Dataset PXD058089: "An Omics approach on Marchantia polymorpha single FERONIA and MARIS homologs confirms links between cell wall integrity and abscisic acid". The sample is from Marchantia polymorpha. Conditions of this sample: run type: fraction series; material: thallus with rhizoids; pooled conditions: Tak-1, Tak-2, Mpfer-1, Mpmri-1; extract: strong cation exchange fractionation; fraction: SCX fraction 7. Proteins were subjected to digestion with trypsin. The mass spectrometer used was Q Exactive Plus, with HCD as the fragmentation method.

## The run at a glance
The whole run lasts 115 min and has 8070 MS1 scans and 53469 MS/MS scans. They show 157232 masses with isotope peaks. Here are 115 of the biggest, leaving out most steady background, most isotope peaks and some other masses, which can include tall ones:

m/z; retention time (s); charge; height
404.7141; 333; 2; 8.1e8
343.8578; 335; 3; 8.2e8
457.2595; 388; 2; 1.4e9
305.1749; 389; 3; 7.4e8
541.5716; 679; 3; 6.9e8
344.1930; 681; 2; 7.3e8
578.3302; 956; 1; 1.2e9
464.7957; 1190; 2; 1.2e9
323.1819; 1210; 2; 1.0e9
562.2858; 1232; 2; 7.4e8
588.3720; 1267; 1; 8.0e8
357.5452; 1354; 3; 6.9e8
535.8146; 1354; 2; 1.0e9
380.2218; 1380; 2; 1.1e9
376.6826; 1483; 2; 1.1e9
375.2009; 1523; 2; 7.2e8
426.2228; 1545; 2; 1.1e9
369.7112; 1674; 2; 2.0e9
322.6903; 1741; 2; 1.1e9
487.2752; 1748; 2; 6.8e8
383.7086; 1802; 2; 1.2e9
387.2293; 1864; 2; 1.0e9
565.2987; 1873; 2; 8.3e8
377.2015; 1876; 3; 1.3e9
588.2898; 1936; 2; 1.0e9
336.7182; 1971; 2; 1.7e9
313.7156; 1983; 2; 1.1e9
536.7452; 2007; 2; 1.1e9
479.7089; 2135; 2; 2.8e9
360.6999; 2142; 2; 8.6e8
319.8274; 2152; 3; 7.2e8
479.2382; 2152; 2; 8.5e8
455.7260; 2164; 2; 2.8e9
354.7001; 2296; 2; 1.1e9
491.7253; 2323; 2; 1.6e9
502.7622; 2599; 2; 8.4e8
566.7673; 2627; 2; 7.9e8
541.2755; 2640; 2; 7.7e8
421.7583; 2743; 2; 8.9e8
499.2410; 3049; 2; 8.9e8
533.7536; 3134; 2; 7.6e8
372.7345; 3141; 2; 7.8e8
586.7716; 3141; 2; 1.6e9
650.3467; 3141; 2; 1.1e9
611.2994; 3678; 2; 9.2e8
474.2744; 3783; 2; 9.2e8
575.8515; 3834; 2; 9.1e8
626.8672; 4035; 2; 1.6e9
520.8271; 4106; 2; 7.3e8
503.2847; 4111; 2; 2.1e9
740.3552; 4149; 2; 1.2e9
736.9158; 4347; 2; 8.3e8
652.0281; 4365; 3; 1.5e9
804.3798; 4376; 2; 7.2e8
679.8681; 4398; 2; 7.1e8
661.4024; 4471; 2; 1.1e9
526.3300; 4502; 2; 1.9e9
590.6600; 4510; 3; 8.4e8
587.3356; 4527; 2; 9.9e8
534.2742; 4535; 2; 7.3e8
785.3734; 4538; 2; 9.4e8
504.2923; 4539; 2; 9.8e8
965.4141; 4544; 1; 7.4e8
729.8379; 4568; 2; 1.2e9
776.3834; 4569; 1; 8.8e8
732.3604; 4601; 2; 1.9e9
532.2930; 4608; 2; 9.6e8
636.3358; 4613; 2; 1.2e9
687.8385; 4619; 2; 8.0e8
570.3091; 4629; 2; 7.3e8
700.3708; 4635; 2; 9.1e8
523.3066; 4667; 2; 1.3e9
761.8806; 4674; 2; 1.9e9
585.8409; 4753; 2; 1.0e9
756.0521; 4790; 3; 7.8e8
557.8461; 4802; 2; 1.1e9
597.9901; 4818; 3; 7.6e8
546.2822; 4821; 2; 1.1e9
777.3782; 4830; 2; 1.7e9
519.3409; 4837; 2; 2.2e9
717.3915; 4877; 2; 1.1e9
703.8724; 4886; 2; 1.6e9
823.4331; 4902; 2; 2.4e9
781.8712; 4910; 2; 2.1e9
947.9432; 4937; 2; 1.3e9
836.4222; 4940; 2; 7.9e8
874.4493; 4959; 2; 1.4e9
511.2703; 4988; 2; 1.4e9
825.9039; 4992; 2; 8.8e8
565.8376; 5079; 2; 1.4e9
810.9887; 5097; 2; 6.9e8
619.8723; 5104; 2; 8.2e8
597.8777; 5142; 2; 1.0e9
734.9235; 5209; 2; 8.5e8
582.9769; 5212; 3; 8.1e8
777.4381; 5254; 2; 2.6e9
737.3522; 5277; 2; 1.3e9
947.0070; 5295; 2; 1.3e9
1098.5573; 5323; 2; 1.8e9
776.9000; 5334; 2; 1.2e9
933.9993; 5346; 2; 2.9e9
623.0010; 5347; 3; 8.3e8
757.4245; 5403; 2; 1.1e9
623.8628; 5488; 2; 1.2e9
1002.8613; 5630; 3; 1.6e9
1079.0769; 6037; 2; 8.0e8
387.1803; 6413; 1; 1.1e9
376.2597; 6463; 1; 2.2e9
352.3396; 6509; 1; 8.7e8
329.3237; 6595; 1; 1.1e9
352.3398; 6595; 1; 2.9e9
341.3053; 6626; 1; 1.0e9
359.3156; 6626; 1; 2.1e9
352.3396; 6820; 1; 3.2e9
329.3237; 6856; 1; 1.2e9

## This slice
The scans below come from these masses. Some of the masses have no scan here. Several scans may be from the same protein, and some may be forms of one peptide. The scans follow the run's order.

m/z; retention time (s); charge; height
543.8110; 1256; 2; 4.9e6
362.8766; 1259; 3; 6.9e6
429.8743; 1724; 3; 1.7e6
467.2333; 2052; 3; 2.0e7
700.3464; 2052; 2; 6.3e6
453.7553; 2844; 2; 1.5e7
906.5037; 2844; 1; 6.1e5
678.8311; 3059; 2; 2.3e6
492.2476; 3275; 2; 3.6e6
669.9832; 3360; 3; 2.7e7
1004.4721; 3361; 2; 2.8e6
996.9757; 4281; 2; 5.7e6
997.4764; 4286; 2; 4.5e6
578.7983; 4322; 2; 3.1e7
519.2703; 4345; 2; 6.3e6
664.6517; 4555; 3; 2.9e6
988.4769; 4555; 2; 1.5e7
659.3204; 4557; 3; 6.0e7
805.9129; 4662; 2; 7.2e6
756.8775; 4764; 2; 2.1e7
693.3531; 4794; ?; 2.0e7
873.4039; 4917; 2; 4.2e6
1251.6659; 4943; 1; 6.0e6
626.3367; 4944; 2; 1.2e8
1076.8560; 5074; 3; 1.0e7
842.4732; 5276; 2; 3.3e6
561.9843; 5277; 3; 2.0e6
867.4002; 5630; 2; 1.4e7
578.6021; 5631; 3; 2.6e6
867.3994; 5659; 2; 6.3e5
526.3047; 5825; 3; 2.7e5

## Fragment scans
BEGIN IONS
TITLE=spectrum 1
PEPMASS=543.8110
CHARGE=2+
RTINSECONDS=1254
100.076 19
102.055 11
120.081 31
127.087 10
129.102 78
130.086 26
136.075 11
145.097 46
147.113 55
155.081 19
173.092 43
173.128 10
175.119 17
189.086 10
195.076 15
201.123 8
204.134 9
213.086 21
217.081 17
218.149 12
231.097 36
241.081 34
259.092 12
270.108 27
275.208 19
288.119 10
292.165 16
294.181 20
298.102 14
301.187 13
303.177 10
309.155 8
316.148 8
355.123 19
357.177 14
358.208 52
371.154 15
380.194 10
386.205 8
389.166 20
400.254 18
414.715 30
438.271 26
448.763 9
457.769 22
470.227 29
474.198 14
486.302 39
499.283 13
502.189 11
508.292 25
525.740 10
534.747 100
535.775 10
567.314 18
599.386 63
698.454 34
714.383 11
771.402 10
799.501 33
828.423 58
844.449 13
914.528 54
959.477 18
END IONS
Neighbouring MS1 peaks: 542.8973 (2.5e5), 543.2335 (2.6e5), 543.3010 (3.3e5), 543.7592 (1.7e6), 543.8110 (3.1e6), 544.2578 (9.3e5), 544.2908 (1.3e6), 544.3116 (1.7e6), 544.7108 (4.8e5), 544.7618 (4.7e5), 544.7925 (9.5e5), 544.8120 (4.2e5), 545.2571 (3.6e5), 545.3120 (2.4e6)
Interpreted peaks: y1 147.113 | y2 204.134 | y3 301.187 | y4 358.208 | y5 486.302 | y6 599.386 | y7 698.454 | y8 799.501 | y8²⁺ 400.254 | y9 914.528 | y9²⁺ 457.769 | y10²⁺ 508.292 | b2 173.092 | b3 288.119 | b4 389.166 | y1-H2O 129.102 | y1-NH3 130.086 | y9-H2O²⁺ 448.763 | y10-H2O²⁺ 499.283 | b2-H2O 155.081 | b3-H2O 270.108 | b4-H2O 371.154 | b5-H2O 470.227 | a2 145.097 | int TV-CO 173.128 | int TD-CO 189.086 | int TV 201.123 | int TD 217.081 | int DTV 316.148
ID: ATDTVIKGPGK
Est. probability: 0.99
Other contenders: none
Protein: isocitrate dehydrogenase (NADP(+)) (Mp_4g09210, A0AAF6B807)
Likely co-fragmented peptide: EEGGFEYKK (2+), giving b2 259.092 | y2 275.208 | y3 438.271 | y4 567.314 | y5 714.383 | y6 771.402 | y7 828.423

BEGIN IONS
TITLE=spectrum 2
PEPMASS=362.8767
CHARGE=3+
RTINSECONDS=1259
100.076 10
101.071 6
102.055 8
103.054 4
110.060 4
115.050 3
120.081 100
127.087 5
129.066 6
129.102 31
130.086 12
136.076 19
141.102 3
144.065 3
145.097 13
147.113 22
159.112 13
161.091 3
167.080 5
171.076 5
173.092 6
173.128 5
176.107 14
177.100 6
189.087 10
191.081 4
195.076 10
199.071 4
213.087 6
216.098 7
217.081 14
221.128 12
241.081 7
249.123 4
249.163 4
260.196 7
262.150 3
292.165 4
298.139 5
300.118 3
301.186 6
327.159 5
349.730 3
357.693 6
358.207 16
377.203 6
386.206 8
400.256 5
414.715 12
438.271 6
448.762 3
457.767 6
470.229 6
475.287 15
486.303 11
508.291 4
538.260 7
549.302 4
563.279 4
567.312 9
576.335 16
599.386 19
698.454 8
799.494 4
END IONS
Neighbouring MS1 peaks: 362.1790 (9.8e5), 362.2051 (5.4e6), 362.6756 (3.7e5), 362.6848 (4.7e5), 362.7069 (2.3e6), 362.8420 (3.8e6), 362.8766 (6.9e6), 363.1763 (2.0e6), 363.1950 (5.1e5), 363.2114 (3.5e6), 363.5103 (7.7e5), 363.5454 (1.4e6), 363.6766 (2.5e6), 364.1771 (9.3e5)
Same neutral mass as scan 1, in a different charge state and at about the same time. The peaks in common include that scan's y4, y5, y6, y7, y8, y8²⁺, y9²⁺ and y10²⁺.
Interpreted peaks: y1 147.113 | y3 301.186 | y4 358.207 | y5 486.303 | y6 599.386 | y7 698.454 | y7²⁺ 349.730 | y8 799.494 | y8²⁺ 400.256 | y9²⁺ 457.767 | y10²⁺ 508.291 | b2 173.092 | y1-H2O 129.102 | y1-NH3 130.086 | y9-H2O²⁺ 448.762 | a2 145.097
ID: ATDTVIKGPGK
Est. probability: 0.99
Other contenders: none
Protein: isocitrate dehydrogenase (NADP(+)) (Mp_4g09210, A0AAF6B807)

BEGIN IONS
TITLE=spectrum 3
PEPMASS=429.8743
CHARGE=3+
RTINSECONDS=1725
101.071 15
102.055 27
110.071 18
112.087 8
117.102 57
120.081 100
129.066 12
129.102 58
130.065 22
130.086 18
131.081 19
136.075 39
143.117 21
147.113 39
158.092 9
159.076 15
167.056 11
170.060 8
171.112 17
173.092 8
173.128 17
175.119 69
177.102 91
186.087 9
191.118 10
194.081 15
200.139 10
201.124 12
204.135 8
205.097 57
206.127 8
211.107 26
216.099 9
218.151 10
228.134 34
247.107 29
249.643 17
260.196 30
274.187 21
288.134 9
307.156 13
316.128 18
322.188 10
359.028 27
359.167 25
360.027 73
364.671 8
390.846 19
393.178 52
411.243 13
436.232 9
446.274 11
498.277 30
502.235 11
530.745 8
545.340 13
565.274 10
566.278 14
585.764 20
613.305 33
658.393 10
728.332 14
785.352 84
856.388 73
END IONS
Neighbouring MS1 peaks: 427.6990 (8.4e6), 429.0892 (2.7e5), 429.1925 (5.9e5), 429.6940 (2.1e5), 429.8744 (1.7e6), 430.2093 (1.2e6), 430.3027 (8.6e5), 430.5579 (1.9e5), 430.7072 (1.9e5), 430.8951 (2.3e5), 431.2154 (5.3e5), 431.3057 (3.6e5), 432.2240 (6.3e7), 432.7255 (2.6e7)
Interpreted peaks: y1 175.119 | y2 274.187 | y3 411.243 | y3²⁺ 206.127 | y4 498.277 | y4²⁺ 249.643 | y5 613.305 | y5²⁺ 307.156 | y6 728.332 | y6²⁺ 364.671 | y7 785.352 | y7²⁺ 393.178 | y8 856.388 | y9²⁺ 502.235 | y10²⁺ 530.745 | b2 228.134 | y1-NH3 158.092 | y11-H2O²⁺ 585.764 | b2-NH3 211.107 | a2 200.139 | int AG 129.066 | int GF-CO 177.102 | int QG 186.087 | int GF 205.097 | imm(Q) 101.071 | imm(H) 110.071 | imm(R-NH3) 112.087 | imm(F) 120.081
ID: VQGFAGDDSHVR
Est. probability: 0.99
Other contenders: none
Protein: Pre-rRNA-processing protein RIX1 N-terminal domain-containing protein (AXG93_2255s1260, A0A176W8B8)

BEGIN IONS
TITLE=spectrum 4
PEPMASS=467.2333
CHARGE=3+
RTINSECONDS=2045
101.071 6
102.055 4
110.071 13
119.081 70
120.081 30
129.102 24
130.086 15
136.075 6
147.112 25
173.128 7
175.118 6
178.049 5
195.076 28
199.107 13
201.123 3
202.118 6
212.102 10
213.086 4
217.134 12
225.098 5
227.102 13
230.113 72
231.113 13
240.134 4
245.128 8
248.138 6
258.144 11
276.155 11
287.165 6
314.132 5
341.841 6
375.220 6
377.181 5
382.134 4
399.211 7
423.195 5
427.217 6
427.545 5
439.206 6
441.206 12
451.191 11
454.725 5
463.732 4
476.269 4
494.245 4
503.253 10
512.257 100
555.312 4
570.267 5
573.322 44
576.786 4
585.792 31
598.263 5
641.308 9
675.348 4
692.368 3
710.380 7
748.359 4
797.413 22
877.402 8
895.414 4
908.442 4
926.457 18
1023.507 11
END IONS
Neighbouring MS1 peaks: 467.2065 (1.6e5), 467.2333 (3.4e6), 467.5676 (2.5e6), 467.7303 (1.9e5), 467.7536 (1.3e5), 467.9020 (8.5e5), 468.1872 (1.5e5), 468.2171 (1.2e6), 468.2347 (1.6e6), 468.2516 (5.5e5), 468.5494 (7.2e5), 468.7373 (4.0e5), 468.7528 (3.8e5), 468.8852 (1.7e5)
Interpreted peaks: y1 147.112 | y2 276.155 | y3 375.220 | y4 476.269 | y5 573.322 | y5²⁺ 287.165 | y6 710.380 | y7 797.413 | y7²⁺ 399.211 | y8 926.457 | y8²⁺ 463.732 | y9 1023.507 | y9²⁺ 512.257 | y9³⁺ 341.841 | y10²⁺ 585.792 | b2 230.113 | b3 377.181 | y1-H2O 129.102 | y1-NH3 130.086 | y2-H2O 258.144 | y5-H2O 555.312 | y6-H2O 692.368 | y8-H2O 908.442 | y8-H2O²⁺ 454.725 | y9-H2O²⁺ 503.253 | y10-H2O²⁺ 576.786 | y11-NH3²⁺ 641.308 | b2-H2O 212.102 | b2-NH3 213.086 | a2 202.118 | int TV-CO 173.128 | int PT 199.107 | int TV 201.123 | int FP-CO 217.134 | int SH 225.098 | int PE 227.102 | int FP 245.128 | int PES 314.132 | int SHPT 423.195 | int PTVE 427.217 | int PESH 451.191 | imm(Q) 101.071 | imm(E) 102.055 | imm(H) 110.071 | imm(F) 120.081 | b2 isotope 231.113
ID: TQFPESHPTVEK
Est. probability: 0.99
Other contenders: none
Protein: Uncharacterized protein (AXG93_131s1020, A0A176W1S6)

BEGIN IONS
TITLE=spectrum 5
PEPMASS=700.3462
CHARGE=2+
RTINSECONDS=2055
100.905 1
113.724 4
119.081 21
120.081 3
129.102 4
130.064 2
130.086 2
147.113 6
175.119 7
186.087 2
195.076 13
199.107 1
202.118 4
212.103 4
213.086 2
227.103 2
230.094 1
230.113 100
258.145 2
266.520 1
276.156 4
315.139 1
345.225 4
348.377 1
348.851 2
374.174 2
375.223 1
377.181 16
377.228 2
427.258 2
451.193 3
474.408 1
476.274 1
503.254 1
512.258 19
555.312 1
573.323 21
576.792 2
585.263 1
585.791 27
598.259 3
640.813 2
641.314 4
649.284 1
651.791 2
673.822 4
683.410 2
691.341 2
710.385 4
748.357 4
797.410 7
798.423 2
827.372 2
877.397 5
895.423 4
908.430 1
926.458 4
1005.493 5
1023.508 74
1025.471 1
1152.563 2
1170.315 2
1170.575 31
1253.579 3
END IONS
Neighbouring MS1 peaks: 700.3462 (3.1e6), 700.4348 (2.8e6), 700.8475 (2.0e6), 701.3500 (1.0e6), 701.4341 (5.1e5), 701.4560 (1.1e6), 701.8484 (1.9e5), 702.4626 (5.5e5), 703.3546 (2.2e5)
Same neutral mass as scan 4, at another charge and at about the same time. Shared peaks include that scan's y4, y5, y6, y7, y8, y9, y9²⁺ and y10²⁺.
Interpreted peaks: y1 147.113 | y2 276.156 | y3 375.223 | y4 476.274 | y5 573.323 | y6 710.385 | y7 797.410 | y8 926.458 | y9 1023.508 | y9²⁺ 512.258 | y10 1170.575 | y10²⁺ 585.791 | b2 230.113 | b3 377.181 | b7 827.372 | b9 1025.471 | b11 1253.579 | y1-H2O 129.102 | y1-NH3 130.086 | y2-H2O 258.145 | y5-H2O 555.312 | y9-H2O 1005.493 | y9-H2O²⁺ 503.254 | y10-H2O 1152.563 | y10-H2O²⁺ 576.792 | y11-H2O²⁺ 640.813 | y11-NH3²⁺ 641.314 | b2-H2O 212.103 | b2-NH3 213.086 | b5-H2O 585.263 | a2 202.118 | parent-H2O²⁺ 691.341 | int PT 199.107 | int PE 227.103 | int PESH 451.193 | imm(F) 120.081
ID: TQFPESHPTVEK
Est. probability: 0.99
Other contenders: none
Protein: Uncharacterized protein (AXG93_131s1020, A0A176W1S6)

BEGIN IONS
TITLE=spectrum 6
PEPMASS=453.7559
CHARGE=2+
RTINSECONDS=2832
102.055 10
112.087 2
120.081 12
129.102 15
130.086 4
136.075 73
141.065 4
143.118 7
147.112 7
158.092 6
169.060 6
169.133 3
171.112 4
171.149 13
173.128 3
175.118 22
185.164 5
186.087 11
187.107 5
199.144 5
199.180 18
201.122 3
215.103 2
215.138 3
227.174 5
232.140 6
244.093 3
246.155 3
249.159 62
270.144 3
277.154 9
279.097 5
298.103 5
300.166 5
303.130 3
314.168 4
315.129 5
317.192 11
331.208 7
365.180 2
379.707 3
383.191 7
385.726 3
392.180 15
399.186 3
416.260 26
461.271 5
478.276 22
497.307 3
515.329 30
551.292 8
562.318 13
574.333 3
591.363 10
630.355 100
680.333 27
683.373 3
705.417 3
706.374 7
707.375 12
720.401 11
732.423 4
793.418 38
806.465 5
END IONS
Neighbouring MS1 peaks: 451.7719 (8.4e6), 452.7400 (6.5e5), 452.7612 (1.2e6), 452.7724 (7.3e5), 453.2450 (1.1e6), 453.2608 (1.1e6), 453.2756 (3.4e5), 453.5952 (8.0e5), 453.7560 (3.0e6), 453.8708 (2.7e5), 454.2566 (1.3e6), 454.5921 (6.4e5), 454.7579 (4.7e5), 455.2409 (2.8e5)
Interpreted peaks: y1 175.118 | y2 246.155 | y3 317.192 | y4 416.260 | y5 515.329 | y6 630.355 | y7 793.418 | b2 277.154 | b3 392.180 | y1-NH3 158.092 | y3-NH3 300.166 | a2 249.159 | int VA-CO 143.118 | int VA 171.112 | int VV-CO 171.149 | int DV-CO 187.107 | int VV 199.144 | int DV 215.103 | int YD 279.097 | int DVV 314.168 | imm(R-NH3) 112.087 | imm(Y) 136.075
ID: LYDVVAAR
Est. probability: 0.99
Other contenders: none
Protein: Small-subunit processome Utp21 domain-containing protein (Mp_3g13780, A0AAF6B0I2)
Likely co-fragmented peptide: ANELFVGR (2+), giving b2 186.087 | y2 232.140 | b3 315.129 | y3 331.208 | y4 478.276 | y5 591.363 | y6 720.401

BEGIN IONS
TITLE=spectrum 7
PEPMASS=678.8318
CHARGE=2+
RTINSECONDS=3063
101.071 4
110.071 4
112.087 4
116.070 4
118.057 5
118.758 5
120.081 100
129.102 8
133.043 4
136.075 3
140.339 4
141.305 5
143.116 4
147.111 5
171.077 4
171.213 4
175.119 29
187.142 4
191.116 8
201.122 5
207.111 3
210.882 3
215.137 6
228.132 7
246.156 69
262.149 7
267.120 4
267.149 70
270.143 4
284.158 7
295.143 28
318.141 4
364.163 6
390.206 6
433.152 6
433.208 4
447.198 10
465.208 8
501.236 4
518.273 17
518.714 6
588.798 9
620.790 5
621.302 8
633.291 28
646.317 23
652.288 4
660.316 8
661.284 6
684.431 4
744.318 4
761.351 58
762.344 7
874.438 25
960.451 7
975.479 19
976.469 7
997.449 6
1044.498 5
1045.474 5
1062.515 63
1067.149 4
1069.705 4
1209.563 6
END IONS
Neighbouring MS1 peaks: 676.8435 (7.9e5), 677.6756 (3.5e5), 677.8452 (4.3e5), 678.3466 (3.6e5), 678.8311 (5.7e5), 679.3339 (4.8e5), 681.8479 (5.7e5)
Interpreted peaks: y1 175.119 | y2 262.149 | y3 390.206 | y4 518.273 | y5 633.291 | y6 761.351 | y7 874.438 | y8 975.479 | y9 1062.515 | y10 1209.563 | b2 295.143 | y4-NH3 501.236 | y6-NH3 744.318 | y9-H2O 1044.498 | y9-NH3 1045.474 | b3-H2O 364.163 | b4-H2O 465.208 | a2 267.149 | int TI-CO 187.142 | int TI 215.137 | imm(Q) 101.071 | imm(R-NH3) 112.087 | imm(F) 120.081
ID: FFSTIQDQQSR
Est. probability: 0.99
Other contenders: none
Protein: Small-subunit processome Utp21 domain-containing protein (Mp_3g13780, A0AAF6B0I2)

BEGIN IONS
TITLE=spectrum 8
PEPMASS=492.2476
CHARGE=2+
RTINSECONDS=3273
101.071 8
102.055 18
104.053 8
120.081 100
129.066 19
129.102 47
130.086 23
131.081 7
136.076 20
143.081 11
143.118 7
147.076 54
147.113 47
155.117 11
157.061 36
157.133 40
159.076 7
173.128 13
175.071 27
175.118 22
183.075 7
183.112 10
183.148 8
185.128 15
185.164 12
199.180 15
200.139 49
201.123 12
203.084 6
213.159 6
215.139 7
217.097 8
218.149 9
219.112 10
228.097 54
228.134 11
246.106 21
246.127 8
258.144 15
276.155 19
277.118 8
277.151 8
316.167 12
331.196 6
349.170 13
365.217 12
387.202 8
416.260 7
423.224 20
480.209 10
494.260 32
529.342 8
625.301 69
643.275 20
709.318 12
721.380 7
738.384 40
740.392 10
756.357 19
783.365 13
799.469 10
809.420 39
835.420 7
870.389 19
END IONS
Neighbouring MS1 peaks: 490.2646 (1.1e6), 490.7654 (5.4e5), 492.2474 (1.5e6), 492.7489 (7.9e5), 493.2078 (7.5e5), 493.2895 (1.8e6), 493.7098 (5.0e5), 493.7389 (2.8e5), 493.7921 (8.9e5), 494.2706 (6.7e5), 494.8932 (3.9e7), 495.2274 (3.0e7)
Interpreted peaks: y1 147.113 | y2 276.155 | y3 423.224 | y4 494.260 | y5 625.301 | y6 738.384 | y7 809.420 | b2 175.071 | b3 246.106 | y1-H2O 129.102 | y1-NH3 130.086 | y2-H2O 258.144 | b2-H2O 157.061 | b3-H2O 228.097 | a2 147.076 | int SA-CO 131.081 | int AI-CO 157.133 | int SA 159.076 | int AI 185.128 | int MA 203.084 | int AF 219.112 | int FE 277.118 | int AIM 316.167 | int AIMA 387.202 | imm(E) 102.055 | imm(M) 104.053 | imm(F) 120.081
ID: SSAIMAFEK
Est. probability: 0.99
Other contenders: none
Protein: isocitrate dehydrogenase (NADP(+)) (Mp_4g09210, A0AAF6B807)

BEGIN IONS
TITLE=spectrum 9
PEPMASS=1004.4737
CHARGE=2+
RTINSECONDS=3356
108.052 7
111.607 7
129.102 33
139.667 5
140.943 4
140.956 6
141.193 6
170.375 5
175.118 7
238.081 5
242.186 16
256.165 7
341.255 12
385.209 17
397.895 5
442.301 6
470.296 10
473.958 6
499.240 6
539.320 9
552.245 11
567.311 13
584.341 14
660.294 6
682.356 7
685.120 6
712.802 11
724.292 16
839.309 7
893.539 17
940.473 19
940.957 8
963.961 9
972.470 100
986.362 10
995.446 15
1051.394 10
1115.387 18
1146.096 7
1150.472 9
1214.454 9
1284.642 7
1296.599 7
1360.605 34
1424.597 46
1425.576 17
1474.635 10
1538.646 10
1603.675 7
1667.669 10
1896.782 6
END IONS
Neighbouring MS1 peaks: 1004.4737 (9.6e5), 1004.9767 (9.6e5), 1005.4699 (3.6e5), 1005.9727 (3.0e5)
Interpreted peaks: y1 175.118 | y4 552.245 | y6 724.292 | y7 839.309 | y8 986.362 | y9 1115.387 | y10 1214.454 | y12 1424.597 | y12²⁺ 712.802 | y13 1538.646 | y14 1667.669 | b2 242.186 | b3 341.255 | b4 470.296 | b5 584.341 | b8 893.539 | b11 1284.642 | y6-CH4SO 660.294 | y9-CH4SO 1051.394 | y12-CH4SO 1360.605 | y13-CH4SO 1474.635 | y14-CH4SO 1603.675 | b5-NH3 567.311 | a4 442.301 | parent-CH4SO²⁺ 972.470
ID: IKVENPIVEM(ox)DGDEM(ox)TR
Est. probability: 0.99
Other contenders: none
Protein: isocitrate dehydrogenase (NADP(+)) (Mp_4g09210, A0AAF6B807)

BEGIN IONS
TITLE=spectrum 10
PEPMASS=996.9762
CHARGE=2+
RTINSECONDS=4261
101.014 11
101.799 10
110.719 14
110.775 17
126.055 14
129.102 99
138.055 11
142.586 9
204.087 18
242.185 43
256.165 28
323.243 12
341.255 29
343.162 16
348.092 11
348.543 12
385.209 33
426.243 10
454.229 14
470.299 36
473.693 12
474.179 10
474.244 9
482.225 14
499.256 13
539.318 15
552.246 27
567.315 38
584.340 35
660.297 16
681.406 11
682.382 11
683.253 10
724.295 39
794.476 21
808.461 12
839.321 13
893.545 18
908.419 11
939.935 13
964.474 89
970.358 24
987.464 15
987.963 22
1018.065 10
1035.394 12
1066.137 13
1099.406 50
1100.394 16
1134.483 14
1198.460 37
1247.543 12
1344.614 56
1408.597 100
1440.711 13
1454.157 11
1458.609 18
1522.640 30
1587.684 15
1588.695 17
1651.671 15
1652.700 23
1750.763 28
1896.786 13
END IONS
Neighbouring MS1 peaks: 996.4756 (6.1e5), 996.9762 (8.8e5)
Interpreted peaks: y4 552.246 | y6 724.295 | y7 839.321 | y8 970.358 | y9 1099.406 | y10 1198.460 | y12 1408.597 | y13 1522.640 | y14 1651.671 | y15 1750.763 | y16²⁺ 939.935 | b2 242.185 | b3 341.255 | b4 470.299 | b5 584.340 | b7 794.476 | b8 893.545 | b13 1440.711 | y6-CH4SO 660.297 | y12-CH4SO 1344.614 | b3-H2O 323.243 | b5-NH3 567.315 | parent-CH4SO²⁺ 964.474 | parent-H2O²⁺ 987.464 | parent-NH3²⁺ 987.963 | int VEN 343.162 | int ENPI 454.229
ID: IKVENPIVEMDGDEM(ox)TR selected as M+1
Est. probability: 0.99
Other contenders: none
Protein: isocitrate dehydrogenase (NADP(+)) (Mp_4g09210, A0AAF6B807)

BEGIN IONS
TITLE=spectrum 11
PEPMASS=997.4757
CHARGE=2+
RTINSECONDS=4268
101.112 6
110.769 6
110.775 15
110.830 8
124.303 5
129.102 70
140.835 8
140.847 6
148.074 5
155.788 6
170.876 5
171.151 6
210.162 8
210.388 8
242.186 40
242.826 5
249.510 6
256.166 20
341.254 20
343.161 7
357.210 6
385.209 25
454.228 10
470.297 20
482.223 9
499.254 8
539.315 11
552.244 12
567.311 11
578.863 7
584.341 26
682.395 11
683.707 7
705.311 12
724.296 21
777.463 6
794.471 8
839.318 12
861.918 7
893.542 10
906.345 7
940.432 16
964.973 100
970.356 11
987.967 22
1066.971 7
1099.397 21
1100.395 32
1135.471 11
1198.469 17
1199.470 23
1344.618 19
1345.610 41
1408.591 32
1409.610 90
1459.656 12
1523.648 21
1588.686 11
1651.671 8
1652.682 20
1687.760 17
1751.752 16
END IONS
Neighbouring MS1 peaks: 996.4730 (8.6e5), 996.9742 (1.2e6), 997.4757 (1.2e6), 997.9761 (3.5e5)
Interpreted peaks: y4 552.244 | y6 724.296 | y7 839.318 | y8 970.356 | y9 1099.397 | y10 1198.469 | y12 1408.591 | y14 1651.671 | b2 242.186 | b3 341.254 | b4 470.297 | b5 584.341 | b7 794.471 | b8 893.542 | b5-NH3 567.311 | parent-NH3²⁺ 987.967 | int VEN 343.161 | int KVE 357.210 | int ENPI 454.228 | y9 isotope 1100.395 | y10 isotope 1199.470 | y14 isotope 1652.682
ID: IKVENPIVEMDGDEM(ox)TR selected as M+2
Est. probability: 0.99
Other contenders: none
Protein: isocitrate dehydrogenase (NADP(+)) (Mp_4g09210, A0AAF6B807)

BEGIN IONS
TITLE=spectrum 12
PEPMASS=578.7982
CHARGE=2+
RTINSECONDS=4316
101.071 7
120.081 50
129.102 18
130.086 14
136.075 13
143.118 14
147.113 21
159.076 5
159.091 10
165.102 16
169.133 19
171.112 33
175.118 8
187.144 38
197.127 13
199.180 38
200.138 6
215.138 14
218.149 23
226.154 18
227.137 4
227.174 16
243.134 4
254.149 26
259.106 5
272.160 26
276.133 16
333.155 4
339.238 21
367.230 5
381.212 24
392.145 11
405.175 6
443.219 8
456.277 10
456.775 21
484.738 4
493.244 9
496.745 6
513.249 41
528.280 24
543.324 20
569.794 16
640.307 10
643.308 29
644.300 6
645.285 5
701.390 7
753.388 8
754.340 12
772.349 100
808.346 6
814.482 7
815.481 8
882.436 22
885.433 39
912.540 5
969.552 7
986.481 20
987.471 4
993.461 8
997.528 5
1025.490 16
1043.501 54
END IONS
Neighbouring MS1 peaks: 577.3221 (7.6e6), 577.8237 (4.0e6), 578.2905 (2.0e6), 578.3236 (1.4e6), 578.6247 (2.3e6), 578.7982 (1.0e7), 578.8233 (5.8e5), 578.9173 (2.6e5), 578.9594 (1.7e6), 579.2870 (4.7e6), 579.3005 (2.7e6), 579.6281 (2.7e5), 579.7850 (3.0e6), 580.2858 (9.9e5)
Interpreted peaks: y1 147.113 | y2 218.149 | y3 381.212 | y4 528.280 | y5 643.308 | y6 772.349 | y7 885.433 | y7²⁺ 443.219 | y8 986.481 | y9 1043.501 | b2 171.112 | b3 272.160 | y1-H2O 129.102 | y1-NH3 130.086 | y2-H2O 200.138 | y6-H2O 754.340 | y8-H2O²⁺ 484.738 | y9-H2O 1025.490 | y9-H2O²⁺ 513.249 | b3-H2O 254.149 | b4-H2O 367.230 | a2 143.118 | parent-H2O²⁺ 569.794 | int GT 159.076 | int TI-CO 187.144 | int TI-H2O 197.127 | int TI 215.138 | int IE 243.134 | int EDF 392.145 | imm(F) 120.081 | imm(Y) 136.075
ID: LGTIEDFYAK
Est. probability: 0.99
Other contenders: none
Protein: SnoaL-like domain-containing protein (Mp_3g08110, A0AAF6AYK9)
Likely co-fragmented peptide: FQELFSQMK (2+), giving b2 276.133 | b3 405.175 | y4 493.244 | y5 640.307 | y7 882.436

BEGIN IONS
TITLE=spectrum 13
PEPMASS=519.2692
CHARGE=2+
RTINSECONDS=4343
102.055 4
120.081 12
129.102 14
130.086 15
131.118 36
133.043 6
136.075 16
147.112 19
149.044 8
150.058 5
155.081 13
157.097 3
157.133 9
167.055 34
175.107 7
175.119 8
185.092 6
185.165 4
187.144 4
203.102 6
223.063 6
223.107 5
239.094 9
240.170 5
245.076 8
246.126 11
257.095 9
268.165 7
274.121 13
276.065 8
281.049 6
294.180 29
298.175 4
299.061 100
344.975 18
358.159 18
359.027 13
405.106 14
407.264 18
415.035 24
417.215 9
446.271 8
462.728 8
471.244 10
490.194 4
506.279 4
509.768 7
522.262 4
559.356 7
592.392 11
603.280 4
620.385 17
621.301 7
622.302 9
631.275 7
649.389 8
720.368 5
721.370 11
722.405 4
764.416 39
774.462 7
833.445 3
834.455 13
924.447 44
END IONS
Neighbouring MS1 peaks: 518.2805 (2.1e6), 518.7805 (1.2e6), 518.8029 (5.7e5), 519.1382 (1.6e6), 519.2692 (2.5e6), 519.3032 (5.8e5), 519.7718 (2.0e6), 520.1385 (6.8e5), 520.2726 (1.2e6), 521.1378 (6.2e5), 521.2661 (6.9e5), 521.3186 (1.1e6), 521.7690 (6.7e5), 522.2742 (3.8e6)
Interpreted peaks: y1 147.112 | y2 294.180 | y3 407.264 | y5 649.389 | y6 764.416 | y7 924.447 | y7²⁺ 462.728 | b2 274.121 | b5 631.275 | y1-H2O 129.102 | y1-NH3 130.086 | a2 246.126 | a5 603.280 | int DEI 358.159 | int C(cam)DE 405.106 | int DEIL 471.244 | imm(E) 102.055 | imm(F) 120.081 | imm(C(cam)) 133.043
ID: LC(cam)DEILFK
Est. probability: 0.99
Other contenders: none
Protein: SnoaL-like domain-containing protein (Mp_3g08110, A0AAF6AYK9)

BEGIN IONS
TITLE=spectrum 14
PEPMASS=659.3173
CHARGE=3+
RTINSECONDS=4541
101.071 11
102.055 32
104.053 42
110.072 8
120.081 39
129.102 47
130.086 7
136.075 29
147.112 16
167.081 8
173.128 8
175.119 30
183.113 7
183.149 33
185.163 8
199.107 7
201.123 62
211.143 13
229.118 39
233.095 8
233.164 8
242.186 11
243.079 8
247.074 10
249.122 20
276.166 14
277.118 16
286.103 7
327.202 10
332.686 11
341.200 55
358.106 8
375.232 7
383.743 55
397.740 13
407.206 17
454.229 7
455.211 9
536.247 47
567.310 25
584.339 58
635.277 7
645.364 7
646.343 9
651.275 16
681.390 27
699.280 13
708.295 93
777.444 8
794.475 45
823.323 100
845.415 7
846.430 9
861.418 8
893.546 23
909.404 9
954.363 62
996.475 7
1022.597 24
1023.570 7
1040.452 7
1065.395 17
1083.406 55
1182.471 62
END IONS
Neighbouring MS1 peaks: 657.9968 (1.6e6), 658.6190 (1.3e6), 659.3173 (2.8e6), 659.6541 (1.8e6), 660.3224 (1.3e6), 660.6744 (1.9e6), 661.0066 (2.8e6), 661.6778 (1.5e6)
Compared with scan 9, this peptide measures about 32.00 Da lighter. The peaks in common include scan 9's b2, b5, b8 and y1. Shifted by that mass: that scan's y8 to 954.363, y9 to 1083.406, y10 to 1182.471.
Interpreted peaks: y1 175.119 | y2 276.166 | y3 407.206 | y4 536.247 | y5 651.275 | y6 708.295 | y7 823.323 | y8 954.363 | y9 1083.406 | y10 1182.471 | b2 242.186 | b5 584.339 | b6 681.390 | b6²⁺ 341.200 | b7 794.475 | b7²⁺ 397.740 | b8 893.546 | y9-H2O 1065.395 | b5-NH3 567.310 | b6-NH3²⁺ 332.686 | b7-NH3 777.444 | int PI-CO 183.149 | int VE-CO 201.123 | int PI 211.143 | int VE 229.118 | int MT 233.095 | int MD 247.074 | int ENPI 454.229 | imm(E) 102.055 | imm(M) 104.053
ID: IKVENPIVEMDGDEMTR
Est. probability: 0.99
Other contenders: none
Protein: isocitrate dehydrogenase (NADP(+)) (Mp_4g09210, A0AAF6B807)

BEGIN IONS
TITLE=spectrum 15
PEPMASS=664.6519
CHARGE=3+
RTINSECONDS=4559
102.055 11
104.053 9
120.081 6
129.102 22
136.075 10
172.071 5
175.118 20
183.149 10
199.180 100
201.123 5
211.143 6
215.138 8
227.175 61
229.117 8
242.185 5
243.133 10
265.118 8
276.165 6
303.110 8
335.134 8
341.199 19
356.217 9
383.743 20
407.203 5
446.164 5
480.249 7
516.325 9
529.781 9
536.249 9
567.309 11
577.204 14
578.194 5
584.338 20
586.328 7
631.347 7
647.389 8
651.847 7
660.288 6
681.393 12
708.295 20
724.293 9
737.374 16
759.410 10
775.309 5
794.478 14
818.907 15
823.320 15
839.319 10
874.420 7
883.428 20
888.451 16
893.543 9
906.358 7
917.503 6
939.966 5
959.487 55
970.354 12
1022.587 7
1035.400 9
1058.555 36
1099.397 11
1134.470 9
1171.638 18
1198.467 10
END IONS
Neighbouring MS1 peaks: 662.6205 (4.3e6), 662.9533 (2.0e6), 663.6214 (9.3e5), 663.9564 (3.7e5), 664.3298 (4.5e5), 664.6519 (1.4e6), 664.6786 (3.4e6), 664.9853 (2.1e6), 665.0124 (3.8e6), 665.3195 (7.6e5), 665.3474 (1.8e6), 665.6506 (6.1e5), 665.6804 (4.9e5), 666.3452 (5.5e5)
Relative to scan 9, the neutral mass is about 16.00 Da lighter. Recurring here: that scan's b2, b5, b8 and y1. Moved by the same mass: scan 9's y4 to 536.249, y6 to 708.295, y7 to 823.320, y8 to 970.354, y9 to 1099.397.
Interpreted peaks: y1 175.118 | y2 276.165 | y3 407.203 | y4 536.249 | y6 708.295 | y7 823.320 | y8 970.354 | y9 1099.397 | y10 1198.467 | b2 242.185 | b5 584.338 | b6 681.393 | b6²⁺ 341.199 | b7 794.478 | b8 893.543 | b9 1022.587 | y8-CH4SO 906.358 | y9-CH4SO 1035.400 | y10-CH4SO 1134.470 | b5-NH3 567.309 | imm(E) 102.055 | imm(M) 104.053
ID: IKVENPIVEM(ox)DGDEMTR
Est. probability: 0.99
Other contenders: none
Protein: isocitrate dehydrogenase (NADP(+)) (Mp_4g09210, A0AAF6B807)
Likely co-fragmented peptide: LLEYGNMLVAEQDNVKR (3+), giving b2 227.175 | b3 356.217 | y4 516.325 | y5 631.347 | y6 759.410 | y7 888.451 | y8 959.487 | y9 1058.555 | y10 1171.638

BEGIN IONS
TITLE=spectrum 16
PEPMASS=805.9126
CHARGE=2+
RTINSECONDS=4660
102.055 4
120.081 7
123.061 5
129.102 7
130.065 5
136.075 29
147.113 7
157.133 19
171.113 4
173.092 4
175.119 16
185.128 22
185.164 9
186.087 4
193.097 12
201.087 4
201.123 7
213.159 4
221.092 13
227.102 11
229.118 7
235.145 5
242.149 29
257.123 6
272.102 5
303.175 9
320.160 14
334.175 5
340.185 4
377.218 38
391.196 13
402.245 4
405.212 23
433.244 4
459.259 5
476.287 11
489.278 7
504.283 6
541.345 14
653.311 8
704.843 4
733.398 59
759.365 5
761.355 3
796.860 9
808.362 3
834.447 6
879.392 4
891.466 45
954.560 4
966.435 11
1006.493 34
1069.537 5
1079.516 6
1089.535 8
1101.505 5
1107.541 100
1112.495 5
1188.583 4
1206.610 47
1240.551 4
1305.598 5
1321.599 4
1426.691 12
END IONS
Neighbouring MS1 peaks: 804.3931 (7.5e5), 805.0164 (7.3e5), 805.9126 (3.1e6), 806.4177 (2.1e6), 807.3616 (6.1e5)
Interpreted peaks: y1 175.119 | y2 303.175 | y3 402.245 | y4 489.278 | y6 733.398 | y7 834.447 | y8 891.466 | y9 1006.493 | y10 1107.541 | y11 1206.610 | y13 1426.691 | b2 185.128 | b3 242.149 | b4 405.212 | b5 504.283 | y10-H2O 1089.535 | y13-H2O²⁺ 704.843 | b8-H2O 759.365 | a2 157.133 | a4 377.218 | a5 476.287 | int LG 171.113 | int GY-CO 193.097 | int VT 201.123 | int GY 221.092 | int GYV 320.160 | int LGY 334.175 | int LGYV 433.244 | imm(F) 120.081 | imm(Y) 136.075
ID: ALGYVTDGTPFSVQR
Est. probability: 0.99
Other contenders: none
Protein: Small-subunit processome Utp21 domain-containing protein (Mp_3g13780, A0AAF6B0I2)

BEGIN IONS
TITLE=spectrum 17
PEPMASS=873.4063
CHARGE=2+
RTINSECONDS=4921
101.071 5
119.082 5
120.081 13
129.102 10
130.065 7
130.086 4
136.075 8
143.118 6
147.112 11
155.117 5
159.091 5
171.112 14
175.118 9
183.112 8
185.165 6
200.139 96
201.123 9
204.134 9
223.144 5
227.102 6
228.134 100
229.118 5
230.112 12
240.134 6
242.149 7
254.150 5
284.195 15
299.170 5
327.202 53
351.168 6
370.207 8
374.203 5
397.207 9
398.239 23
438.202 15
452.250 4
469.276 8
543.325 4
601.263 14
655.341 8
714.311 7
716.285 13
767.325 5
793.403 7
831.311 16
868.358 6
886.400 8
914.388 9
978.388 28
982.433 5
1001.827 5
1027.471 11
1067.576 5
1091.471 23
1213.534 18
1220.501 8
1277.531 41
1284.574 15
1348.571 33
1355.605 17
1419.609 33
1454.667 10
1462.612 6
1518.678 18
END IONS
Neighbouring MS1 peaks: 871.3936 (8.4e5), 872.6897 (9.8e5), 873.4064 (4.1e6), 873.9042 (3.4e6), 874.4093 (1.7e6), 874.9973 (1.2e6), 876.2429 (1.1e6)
Interpreted peaks: y1 147.112 | y2 204.134 | y3 351.168 | y4 438.202 | y5 601.263 | y6 716.285 | y7 831.311 | y8 978.388 | y9 1091.471 | y10 1220.501 | y11 1277.531 | y12 1348.571 | y13 1419.609 | y14 1518.678 | b2 228.134 | b3 327.202 | b4 398.239 | b5 469.276 | b7 655.341 | y1-H2O 129.102 | y1-NH3 130.086 | y4-CH4SO 374.203 | y7-CH4SO 767.325 | y8-CH4SO 914.388 | y9-CH4SO 1027.471 | y11-CH4SO 1213.534 | y12-CH4SO 1284.574 | y13-CH4SO 1355.605 | b5-NH3 452.250 | a2 200.139 | int VA-CO 143.118 | int VA 171.112 | int VAA 242.149 | int IVA 284.195 | int VAAG 299.170 | imm(F) 120.081 | imm(Y) 136.075
ID: NIVAAGELFDDYSM(ox)GK
Est. probability: 0.99
Other contenders: none
Protein: Uncharacterized protein (AXG93_131s1020, A0A176W1S6)

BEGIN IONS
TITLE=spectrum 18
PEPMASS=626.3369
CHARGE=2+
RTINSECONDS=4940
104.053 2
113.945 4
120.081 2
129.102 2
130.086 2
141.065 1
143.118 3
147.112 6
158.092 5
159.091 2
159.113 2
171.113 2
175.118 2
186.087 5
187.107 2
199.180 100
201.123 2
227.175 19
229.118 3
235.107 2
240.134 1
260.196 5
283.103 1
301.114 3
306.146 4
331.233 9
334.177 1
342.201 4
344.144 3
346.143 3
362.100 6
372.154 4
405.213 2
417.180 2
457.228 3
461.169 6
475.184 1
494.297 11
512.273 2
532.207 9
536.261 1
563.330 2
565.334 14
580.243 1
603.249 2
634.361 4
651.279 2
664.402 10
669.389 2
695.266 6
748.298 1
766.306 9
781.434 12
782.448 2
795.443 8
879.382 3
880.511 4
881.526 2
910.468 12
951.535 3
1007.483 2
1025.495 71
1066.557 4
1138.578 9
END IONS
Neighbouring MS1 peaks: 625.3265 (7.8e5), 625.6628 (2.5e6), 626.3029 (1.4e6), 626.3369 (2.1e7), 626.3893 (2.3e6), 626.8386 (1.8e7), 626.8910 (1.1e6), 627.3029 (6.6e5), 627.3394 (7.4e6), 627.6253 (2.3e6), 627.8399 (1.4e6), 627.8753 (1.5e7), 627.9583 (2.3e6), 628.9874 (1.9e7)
Interpreted peaks: y1 147.112 | y2 260.196 | y3 331.233 | y4 494.297 | y5 565.334 | y6 664.402 | y7 795.443 | y8 910.468 | y9 1025.495 | y10 1138.578 | b2 227.175 | b3 342.201 | b4 457.228 | y1-H2O 129.102 | y1-NH3 130.086 | y9-H2O 1007.483 | a2 199.180 | int VA-CO 143.118 | int VA 171.113 | int ID-CO 201.123 | int ID 229.118 | int AY 235.107 | int AYA 306.146 | int VAY 334.177 | int IDD 344.144 | int DMV 346.143 | int DDM 362.100 | int VAYA 405.213 | int DMVA 417.180 | int DDMV 461.169 | int IDDM 475.184 | imm(M) 104.053
ID: LIDDMVAYAIK
Est. probability: 0.99
Other contenders: none
Protein: isocitrate dehydrogenase (NADP(+)) (Mp_4g09210, A0AAF6B807)

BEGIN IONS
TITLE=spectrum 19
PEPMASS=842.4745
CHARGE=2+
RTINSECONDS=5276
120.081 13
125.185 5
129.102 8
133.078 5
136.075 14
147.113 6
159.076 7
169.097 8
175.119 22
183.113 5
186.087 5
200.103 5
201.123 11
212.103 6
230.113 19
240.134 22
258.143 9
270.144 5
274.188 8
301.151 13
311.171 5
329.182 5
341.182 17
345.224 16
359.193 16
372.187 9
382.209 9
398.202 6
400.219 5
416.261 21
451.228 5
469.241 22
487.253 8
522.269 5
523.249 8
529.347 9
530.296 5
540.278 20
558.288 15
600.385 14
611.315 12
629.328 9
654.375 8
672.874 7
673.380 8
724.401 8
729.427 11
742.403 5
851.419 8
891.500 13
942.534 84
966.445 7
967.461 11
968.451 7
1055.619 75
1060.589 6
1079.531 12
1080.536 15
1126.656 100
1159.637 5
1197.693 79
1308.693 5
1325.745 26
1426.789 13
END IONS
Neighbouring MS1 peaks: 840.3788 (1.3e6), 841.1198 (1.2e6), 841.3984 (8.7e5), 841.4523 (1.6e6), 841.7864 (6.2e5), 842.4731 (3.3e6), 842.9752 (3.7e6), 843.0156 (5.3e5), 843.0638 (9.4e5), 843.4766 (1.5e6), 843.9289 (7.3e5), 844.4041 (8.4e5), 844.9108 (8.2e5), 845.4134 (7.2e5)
Interpreted peaks: y1 175.119 | y2 274.188 | y3 345.224 | y4 416.261 | y5 529.347 | y6 600.385 | y7 729.427 | y9 942.534 | y10 1055.619 | y11 1126.656 | y12 1197.693 | y13 1325.745 | y14 1426.789 | b2 159.076 | b3 258.143 | b4 359.193 | b5 487.253 | b6 558.288 | b7 629.328 | b8 742.403 | y13-H2O²⁺ 654.375 | b3-H2O 240.134 | b4-H2O 341.182 | b5-H2O 469.241 | b6-H2O 540.278 | b7-H2O 611.315 | b8-H2O 724.401 | a6 530.296 | int VT-H2O 183.113 | int QA 200.103 | int VT 201.123 | int TQ-H2O 212.103 | int TQ 230.113 | int TQA 301.151 | int VTQ-H2O 311.171 | int VTQ 329.182 | int TQAA 372.187 | int VTQA 400.219
ID: ASVTQAALVNEALAAVR
Est. probability: 0.99
Other contenders: none
Protein: Uncharacterized protein (AXG93_731s1050, A0A176VQI8)

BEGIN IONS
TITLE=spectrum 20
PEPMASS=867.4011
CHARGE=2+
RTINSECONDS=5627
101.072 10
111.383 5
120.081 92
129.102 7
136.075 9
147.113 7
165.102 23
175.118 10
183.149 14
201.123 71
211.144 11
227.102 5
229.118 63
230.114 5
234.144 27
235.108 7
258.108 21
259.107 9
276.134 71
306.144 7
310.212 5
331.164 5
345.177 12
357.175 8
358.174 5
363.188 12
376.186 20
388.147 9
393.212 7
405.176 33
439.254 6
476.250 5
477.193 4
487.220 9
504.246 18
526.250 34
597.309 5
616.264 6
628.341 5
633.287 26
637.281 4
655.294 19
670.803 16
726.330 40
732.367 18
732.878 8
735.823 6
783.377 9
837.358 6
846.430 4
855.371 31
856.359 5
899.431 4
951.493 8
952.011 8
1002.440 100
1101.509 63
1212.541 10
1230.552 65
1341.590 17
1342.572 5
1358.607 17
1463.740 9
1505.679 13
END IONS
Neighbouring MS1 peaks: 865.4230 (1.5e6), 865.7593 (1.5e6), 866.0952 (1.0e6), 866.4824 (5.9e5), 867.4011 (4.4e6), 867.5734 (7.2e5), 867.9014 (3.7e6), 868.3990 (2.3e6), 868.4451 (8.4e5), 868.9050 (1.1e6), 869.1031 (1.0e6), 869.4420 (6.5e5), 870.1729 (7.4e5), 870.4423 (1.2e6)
Interpreted peaks: y1 147.113 | y2 234.144 | y3 363.188 | y4 526.250 | y5 655.294 | y6 726.330 | y7 855.371 | y8 1002.440 | y9 1101.509 | y10 1230.552 | y11 1358.607 | y12 1505.679 | b2 229.118 | b3 376.186 | b4 504.246 | b5 633.287 | y1-H2O 129.102 | y3-H2O 345.177 | y5-H2O 637.281 | y7-H2O 837.358 | y10-H2O 1212.541 | y11-NH3 1341.590 | y11-H2O²⁺ 670.803 | b3-H2O 358.174 | b4-NH3 487.220 | b5-NH3 616.264 | a2 201.123 | a4 476.250 | int QE-CO 230.114 | int QE 258.108 | int FQ 276.134 | int QEV 357.175 | int FQE 405.176 | imm(Q) 101.072 | imm(F) 120.081 | imm(Y) 136.075
ID: DIFQEVFEAEYESK
Est. probability: 0.99
Other contenders: none
Protein: isocitrate dehydrogenase (NADP(+)) (Mp_4g09210, A0AAF6B807)

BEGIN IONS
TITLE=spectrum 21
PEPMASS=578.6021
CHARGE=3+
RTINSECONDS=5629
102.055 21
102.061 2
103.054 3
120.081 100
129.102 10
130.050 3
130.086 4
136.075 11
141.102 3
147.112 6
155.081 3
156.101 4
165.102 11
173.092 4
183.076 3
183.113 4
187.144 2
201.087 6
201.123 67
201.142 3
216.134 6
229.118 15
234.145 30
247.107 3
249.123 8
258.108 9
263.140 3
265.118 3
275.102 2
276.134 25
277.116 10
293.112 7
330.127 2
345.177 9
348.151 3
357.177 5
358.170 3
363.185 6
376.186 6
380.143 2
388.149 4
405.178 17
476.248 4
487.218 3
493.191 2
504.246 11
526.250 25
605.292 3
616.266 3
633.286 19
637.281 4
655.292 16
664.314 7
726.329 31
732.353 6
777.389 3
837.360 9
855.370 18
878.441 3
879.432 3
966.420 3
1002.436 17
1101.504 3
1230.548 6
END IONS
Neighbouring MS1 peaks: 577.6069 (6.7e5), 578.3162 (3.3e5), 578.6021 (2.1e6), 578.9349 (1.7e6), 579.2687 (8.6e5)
Same neutral mass as scan 20, at another charge and at about the same time. Recurring here: that scan's y3, y4, y5, y6, y7, y8, y9 and y10.
Interpreted peaks: y1 147.112 | y2 234.145 | y3 363.185 | y4 526.250 | y5 655.292 | y6 726.329 | y7 855.370 | y8 1002.436 | y9 1101.504 | y10 1230.548 | b2 229.118 | b3 376.186 | b4 504.246 | b5 633.286 | b6 732.353 | y1-H2O 129.102 | y1-NH3 130.086 | y2-H2O 216.134 | y3-H2O 345.177 | y3-H2O²⁺ 173.092 | y5-H2O 637.281 | y7-H2O 837.360 | b4-NH3 487.218 | a2 201.123 | a4 476.248 | a5 605.292 | int EA-H2O 183.076 | int EA 201.087 | int FE-CO 249.123 | int QE 258.108 | int EY-CO 265.118 | int EY-H2O 275.102 | int FQ 276.134 | int FE 277.116 | int EY 293.112 | int EAE 330.127 | int QEV 357.177 | int YES 380.143 | int FQE 405.178 | int EAEY 493.191 | imm(E) 102.055 | imm(F) 120.081 | imm(Y) 136.075
ID: DIFQEVFEAEYESK
Est. probability: 0.99
Other contenders: none
Protein: isocitrate dehydrogenase (NADP(+)) (Mp_4g09210, A0AAF6B807)

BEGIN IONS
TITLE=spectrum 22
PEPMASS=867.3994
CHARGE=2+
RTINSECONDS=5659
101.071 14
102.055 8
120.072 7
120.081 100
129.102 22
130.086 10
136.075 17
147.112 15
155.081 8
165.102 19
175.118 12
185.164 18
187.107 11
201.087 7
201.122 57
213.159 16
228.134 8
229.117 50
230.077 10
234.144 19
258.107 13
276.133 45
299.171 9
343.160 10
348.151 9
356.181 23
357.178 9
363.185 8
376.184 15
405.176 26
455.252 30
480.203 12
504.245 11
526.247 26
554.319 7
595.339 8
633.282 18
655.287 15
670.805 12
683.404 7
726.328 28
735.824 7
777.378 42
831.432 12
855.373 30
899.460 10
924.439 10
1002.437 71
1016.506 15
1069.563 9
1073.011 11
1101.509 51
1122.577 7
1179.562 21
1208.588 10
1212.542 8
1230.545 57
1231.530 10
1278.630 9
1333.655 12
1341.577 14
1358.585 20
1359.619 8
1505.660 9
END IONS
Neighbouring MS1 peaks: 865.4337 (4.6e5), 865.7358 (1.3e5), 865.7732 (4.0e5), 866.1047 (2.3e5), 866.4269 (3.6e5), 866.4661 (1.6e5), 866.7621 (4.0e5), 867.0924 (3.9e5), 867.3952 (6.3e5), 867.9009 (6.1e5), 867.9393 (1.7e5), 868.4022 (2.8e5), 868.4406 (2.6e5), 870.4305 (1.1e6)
The same neutral mass as scan 21, at another charge and at about the same time. Shared peaks include scan 21's y3, y4, y5, y6, y7, y8, y9 and y10.
Interpreted peaks: y1 147.112 | y2 234.144 | y3 363.185 | y4 526.247 | y5 655.287 | y6 726.328 | y7 855.373 | y8 1002.437 | y9 1101.509 | y10 1230.545 | y11 1358.585 | y12 1505.660 | b2 229.117 | b3 376.184 | b4 504.245 | b5 633.282 | y1-H2O 129.102 | y1-NH3 130.086 | y10-H2O 1212.542 | y11-NH3 1341.577 | y11-H2O²⁺ 670.805 | a2 201.122 | int EA 201.087 | int QE 258.107 | int FQ 276.133 | int FEA 348.151 | int QEV 357.178 | int FQE 405.176 | imm(Q) 101.071 | imm(E) 102.055 | imm(F) 120.081 | imm(Y) 136.075
ID: DIFQEVFEAEYESK
Est. probability: 0.99
Other contenders: none
Protein: isocitrate dehydrogenase (NADP(+)) (Mp_4g09210, A0AAF6B807)

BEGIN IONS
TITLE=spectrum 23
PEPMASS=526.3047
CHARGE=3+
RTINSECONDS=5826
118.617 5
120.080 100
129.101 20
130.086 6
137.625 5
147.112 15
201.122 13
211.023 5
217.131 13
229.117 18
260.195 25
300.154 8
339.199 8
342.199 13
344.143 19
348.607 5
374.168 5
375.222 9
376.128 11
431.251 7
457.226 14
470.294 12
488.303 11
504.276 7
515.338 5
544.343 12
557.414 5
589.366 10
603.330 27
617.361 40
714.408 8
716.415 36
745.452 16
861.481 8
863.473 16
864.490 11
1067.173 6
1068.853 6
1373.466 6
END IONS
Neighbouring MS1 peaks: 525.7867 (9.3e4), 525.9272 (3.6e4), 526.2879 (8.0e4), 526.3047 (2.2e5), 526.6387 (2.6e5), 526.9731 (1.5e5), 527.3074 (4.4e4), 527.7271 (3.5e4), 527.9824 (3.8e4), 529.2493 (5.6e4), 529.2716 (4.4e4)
Interpreted peaks: y1 147.112 | y2 260.195 | y3 375.222 | y4 488.303 | y5 603.330 | y6 716.415 | y7 863.473 | b4 470.294 | b5 617.361 | b6 714.408 | b7 861.481 | y1-H2O 129.101 | y1-NH3 130.086 | b3-H2O 339.199 | a5 589.366 | int LD-CO 201.122 | int LD 229.117 | int LDI 342.199 | int DID 344.143 | int LDID 457.226 | imm(F) 120.080
ID: DKLIFPFLDIDLK
Est. probability: 0.99
Other contenders: none
Protein: isocitrate dehydrogenase (NADP(+)) (Mp_4g09210, A0AAF6B807)

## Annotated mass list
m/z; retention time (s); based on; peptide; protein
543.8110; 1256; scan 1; ATDTVIKGPGK; isocitrate dehydrogenase (NADP(+)) (A0AAF6B807)
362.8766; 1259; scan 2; ATDTVIKGPGK; isocitrate dehydrogenase (NADP(+)) (A0AAF6B807)
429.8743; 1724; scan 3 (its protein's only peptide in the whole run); VQGFAGDDSHVR; Pre-rRNA-processing protein RIX1 N-terminal domain-containing protein (A0A176W8B8) (rests on one peptide)
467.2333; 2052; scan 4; TQFPESHPTVEK; Uncharacterized protein (A0A176W1S6)
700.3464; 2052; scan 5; TQFPESHPTVEK; Uncharacterized protein (A0A176W1S6)
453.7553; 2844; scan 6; LYDVVAAR; Small-subunit processome Utp21 domain-containing protein (A0AAF6B0I2)
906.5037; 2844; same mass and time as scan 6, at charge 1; LYDVVAAR; Small-subunit processome Utp21 domain-containing protein (A0AAF6B0I2)
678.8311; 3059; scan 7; FFSTIQDQQSR; Small-subunit processome Utp21 domain-containing protein (A0AAF6B0I2)
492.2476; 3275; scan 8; SSAIMAFEK; isocitrate dehydrogenase (NADP(+)) (A0AAF6B807)
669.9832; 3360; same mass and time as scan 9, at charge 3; IKVENPIVEM(ox)DGDEM(ox)TR; isocitrate dehydrogenase (NADP(+)) (A0AAF6B807)
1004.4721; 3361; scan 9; IKVENPIVEM(ox)DGDEM(ox)TR; isocitrate dehydrogenase (NADP(+)) (A0AAF6B807)
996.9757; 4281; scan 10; IKVENPIVEMDGDEM(ox)TR selected as M+1; isocitrate dehydrogenase (NADP(+)) (A0AAF6B807)
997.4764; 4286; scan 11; IKVENPIVEMDGDEM(ox)TR selected as M+2; isocitrate dehydrogenase (NADP(+)) (A0AAF6B807)
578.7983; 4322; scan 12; LGTIEDFYAK; SnoaL-like domain-containing protein (A0AAF6AYK9)
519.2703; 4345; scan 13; LC(cam)DEILFK; SnoaL-like domain-containing protein (A0AAF6AYK9)
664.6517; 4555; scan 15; IKVENPIVEM(ox)DGDEMTR; isocitrate dehydrogenase (NADP(+)) (A0AAF6B807)
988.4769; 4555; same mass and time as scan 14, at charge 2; IKVENPIVEMDGDEMTR; isocitrate dehydrogenase (NADP(+)) (A0AAF6B807)
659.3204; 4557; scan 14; IKVENPIVEMDGDEMTR; isocitrate dehydrogenase (NADP(+)) (A0AAF6B807)
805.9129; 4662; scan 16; ALGYVTDGTPFSVQR; Small-subunit processome Utp21 domain-containing protein (A0AAF6B0I2)
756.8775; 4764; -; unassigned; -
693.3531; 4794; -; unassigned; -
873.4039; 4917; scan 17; NIVAAGELFDDYSM(ox)GK; Uncharacterized protein (A0A176W1S6)
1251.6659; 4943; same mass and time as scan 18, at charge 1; LIDDMVAYAIK; isocitrate dehydrogenase (NADP(+)) (A0AAF6B807)
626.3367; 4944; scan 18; LIDDMVAYAIK; isocitrate dehydrogenase (NADP(+)) (A0AAF6B807)
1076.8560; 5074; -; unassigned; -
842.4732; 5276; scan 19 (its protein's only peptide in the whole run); ASVTQAALVNEALAAVR; Uncharacterized protein (A0A176VQI8) (rests on one peptide)
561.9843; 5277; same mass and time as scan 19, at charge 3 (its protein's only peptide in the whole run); ASVTQAALVNEALAAVR; Uncharacterized protein (A0A176VQI8) (rests on one peptide)
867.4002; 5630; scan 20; DIFQEVFEAEYESK; isocitrate dehydrogenase (NADP(+)) (A0AAF6B807)
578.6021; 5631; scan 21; DIFQEVFEAEYESK; isocitrate dehydrogenase (NADP(+)) (A0AAF6B807)
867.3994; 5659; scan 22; DIFQEVFEAEYESK; isocitrate dehydrogenase (NADP(+)) (A0AAF6B807)
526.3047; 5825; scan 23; DKLIFPFLDIDLK; isocitrate dehydrogenase (NADP(+)) (A0AAF6B807)

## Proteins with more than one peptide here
- Scans 1, 2, 8, 9, 10, 11, 14, 15, 18, 20, 21, 22 and 23: 6 peptides of isocitrate dehydrogenase (NADP(+)) (Mp_4g09210, A0AAF6B807). These scans cover residues 104-129, 137-149, 250-260, 334-347 and 359-369 of its 519 residues.
- Scans 4, 5 and 17: 2 peptides of Uncharacterized protein (AXG93_131s1020, A0A176W1S6). These scans cover residues 115-126 and 145-160 of its 444 residues.
- Scans 6, 7 and 16: 3 peptides of Small-subunit processome Utp21 domain-containing protein (Mp_3g13780, A0AAF6B0I2). These scans cover residues 9-23, 342-352 and 543-550 of its 919 residues.
- Scans 12 and 13: 2 peptides of SnoaL-like domain-containing protein (Mp_3g08110, A0AAF6AYK9). These scans cover residues 61-70 and 94-101 of its 180 residues.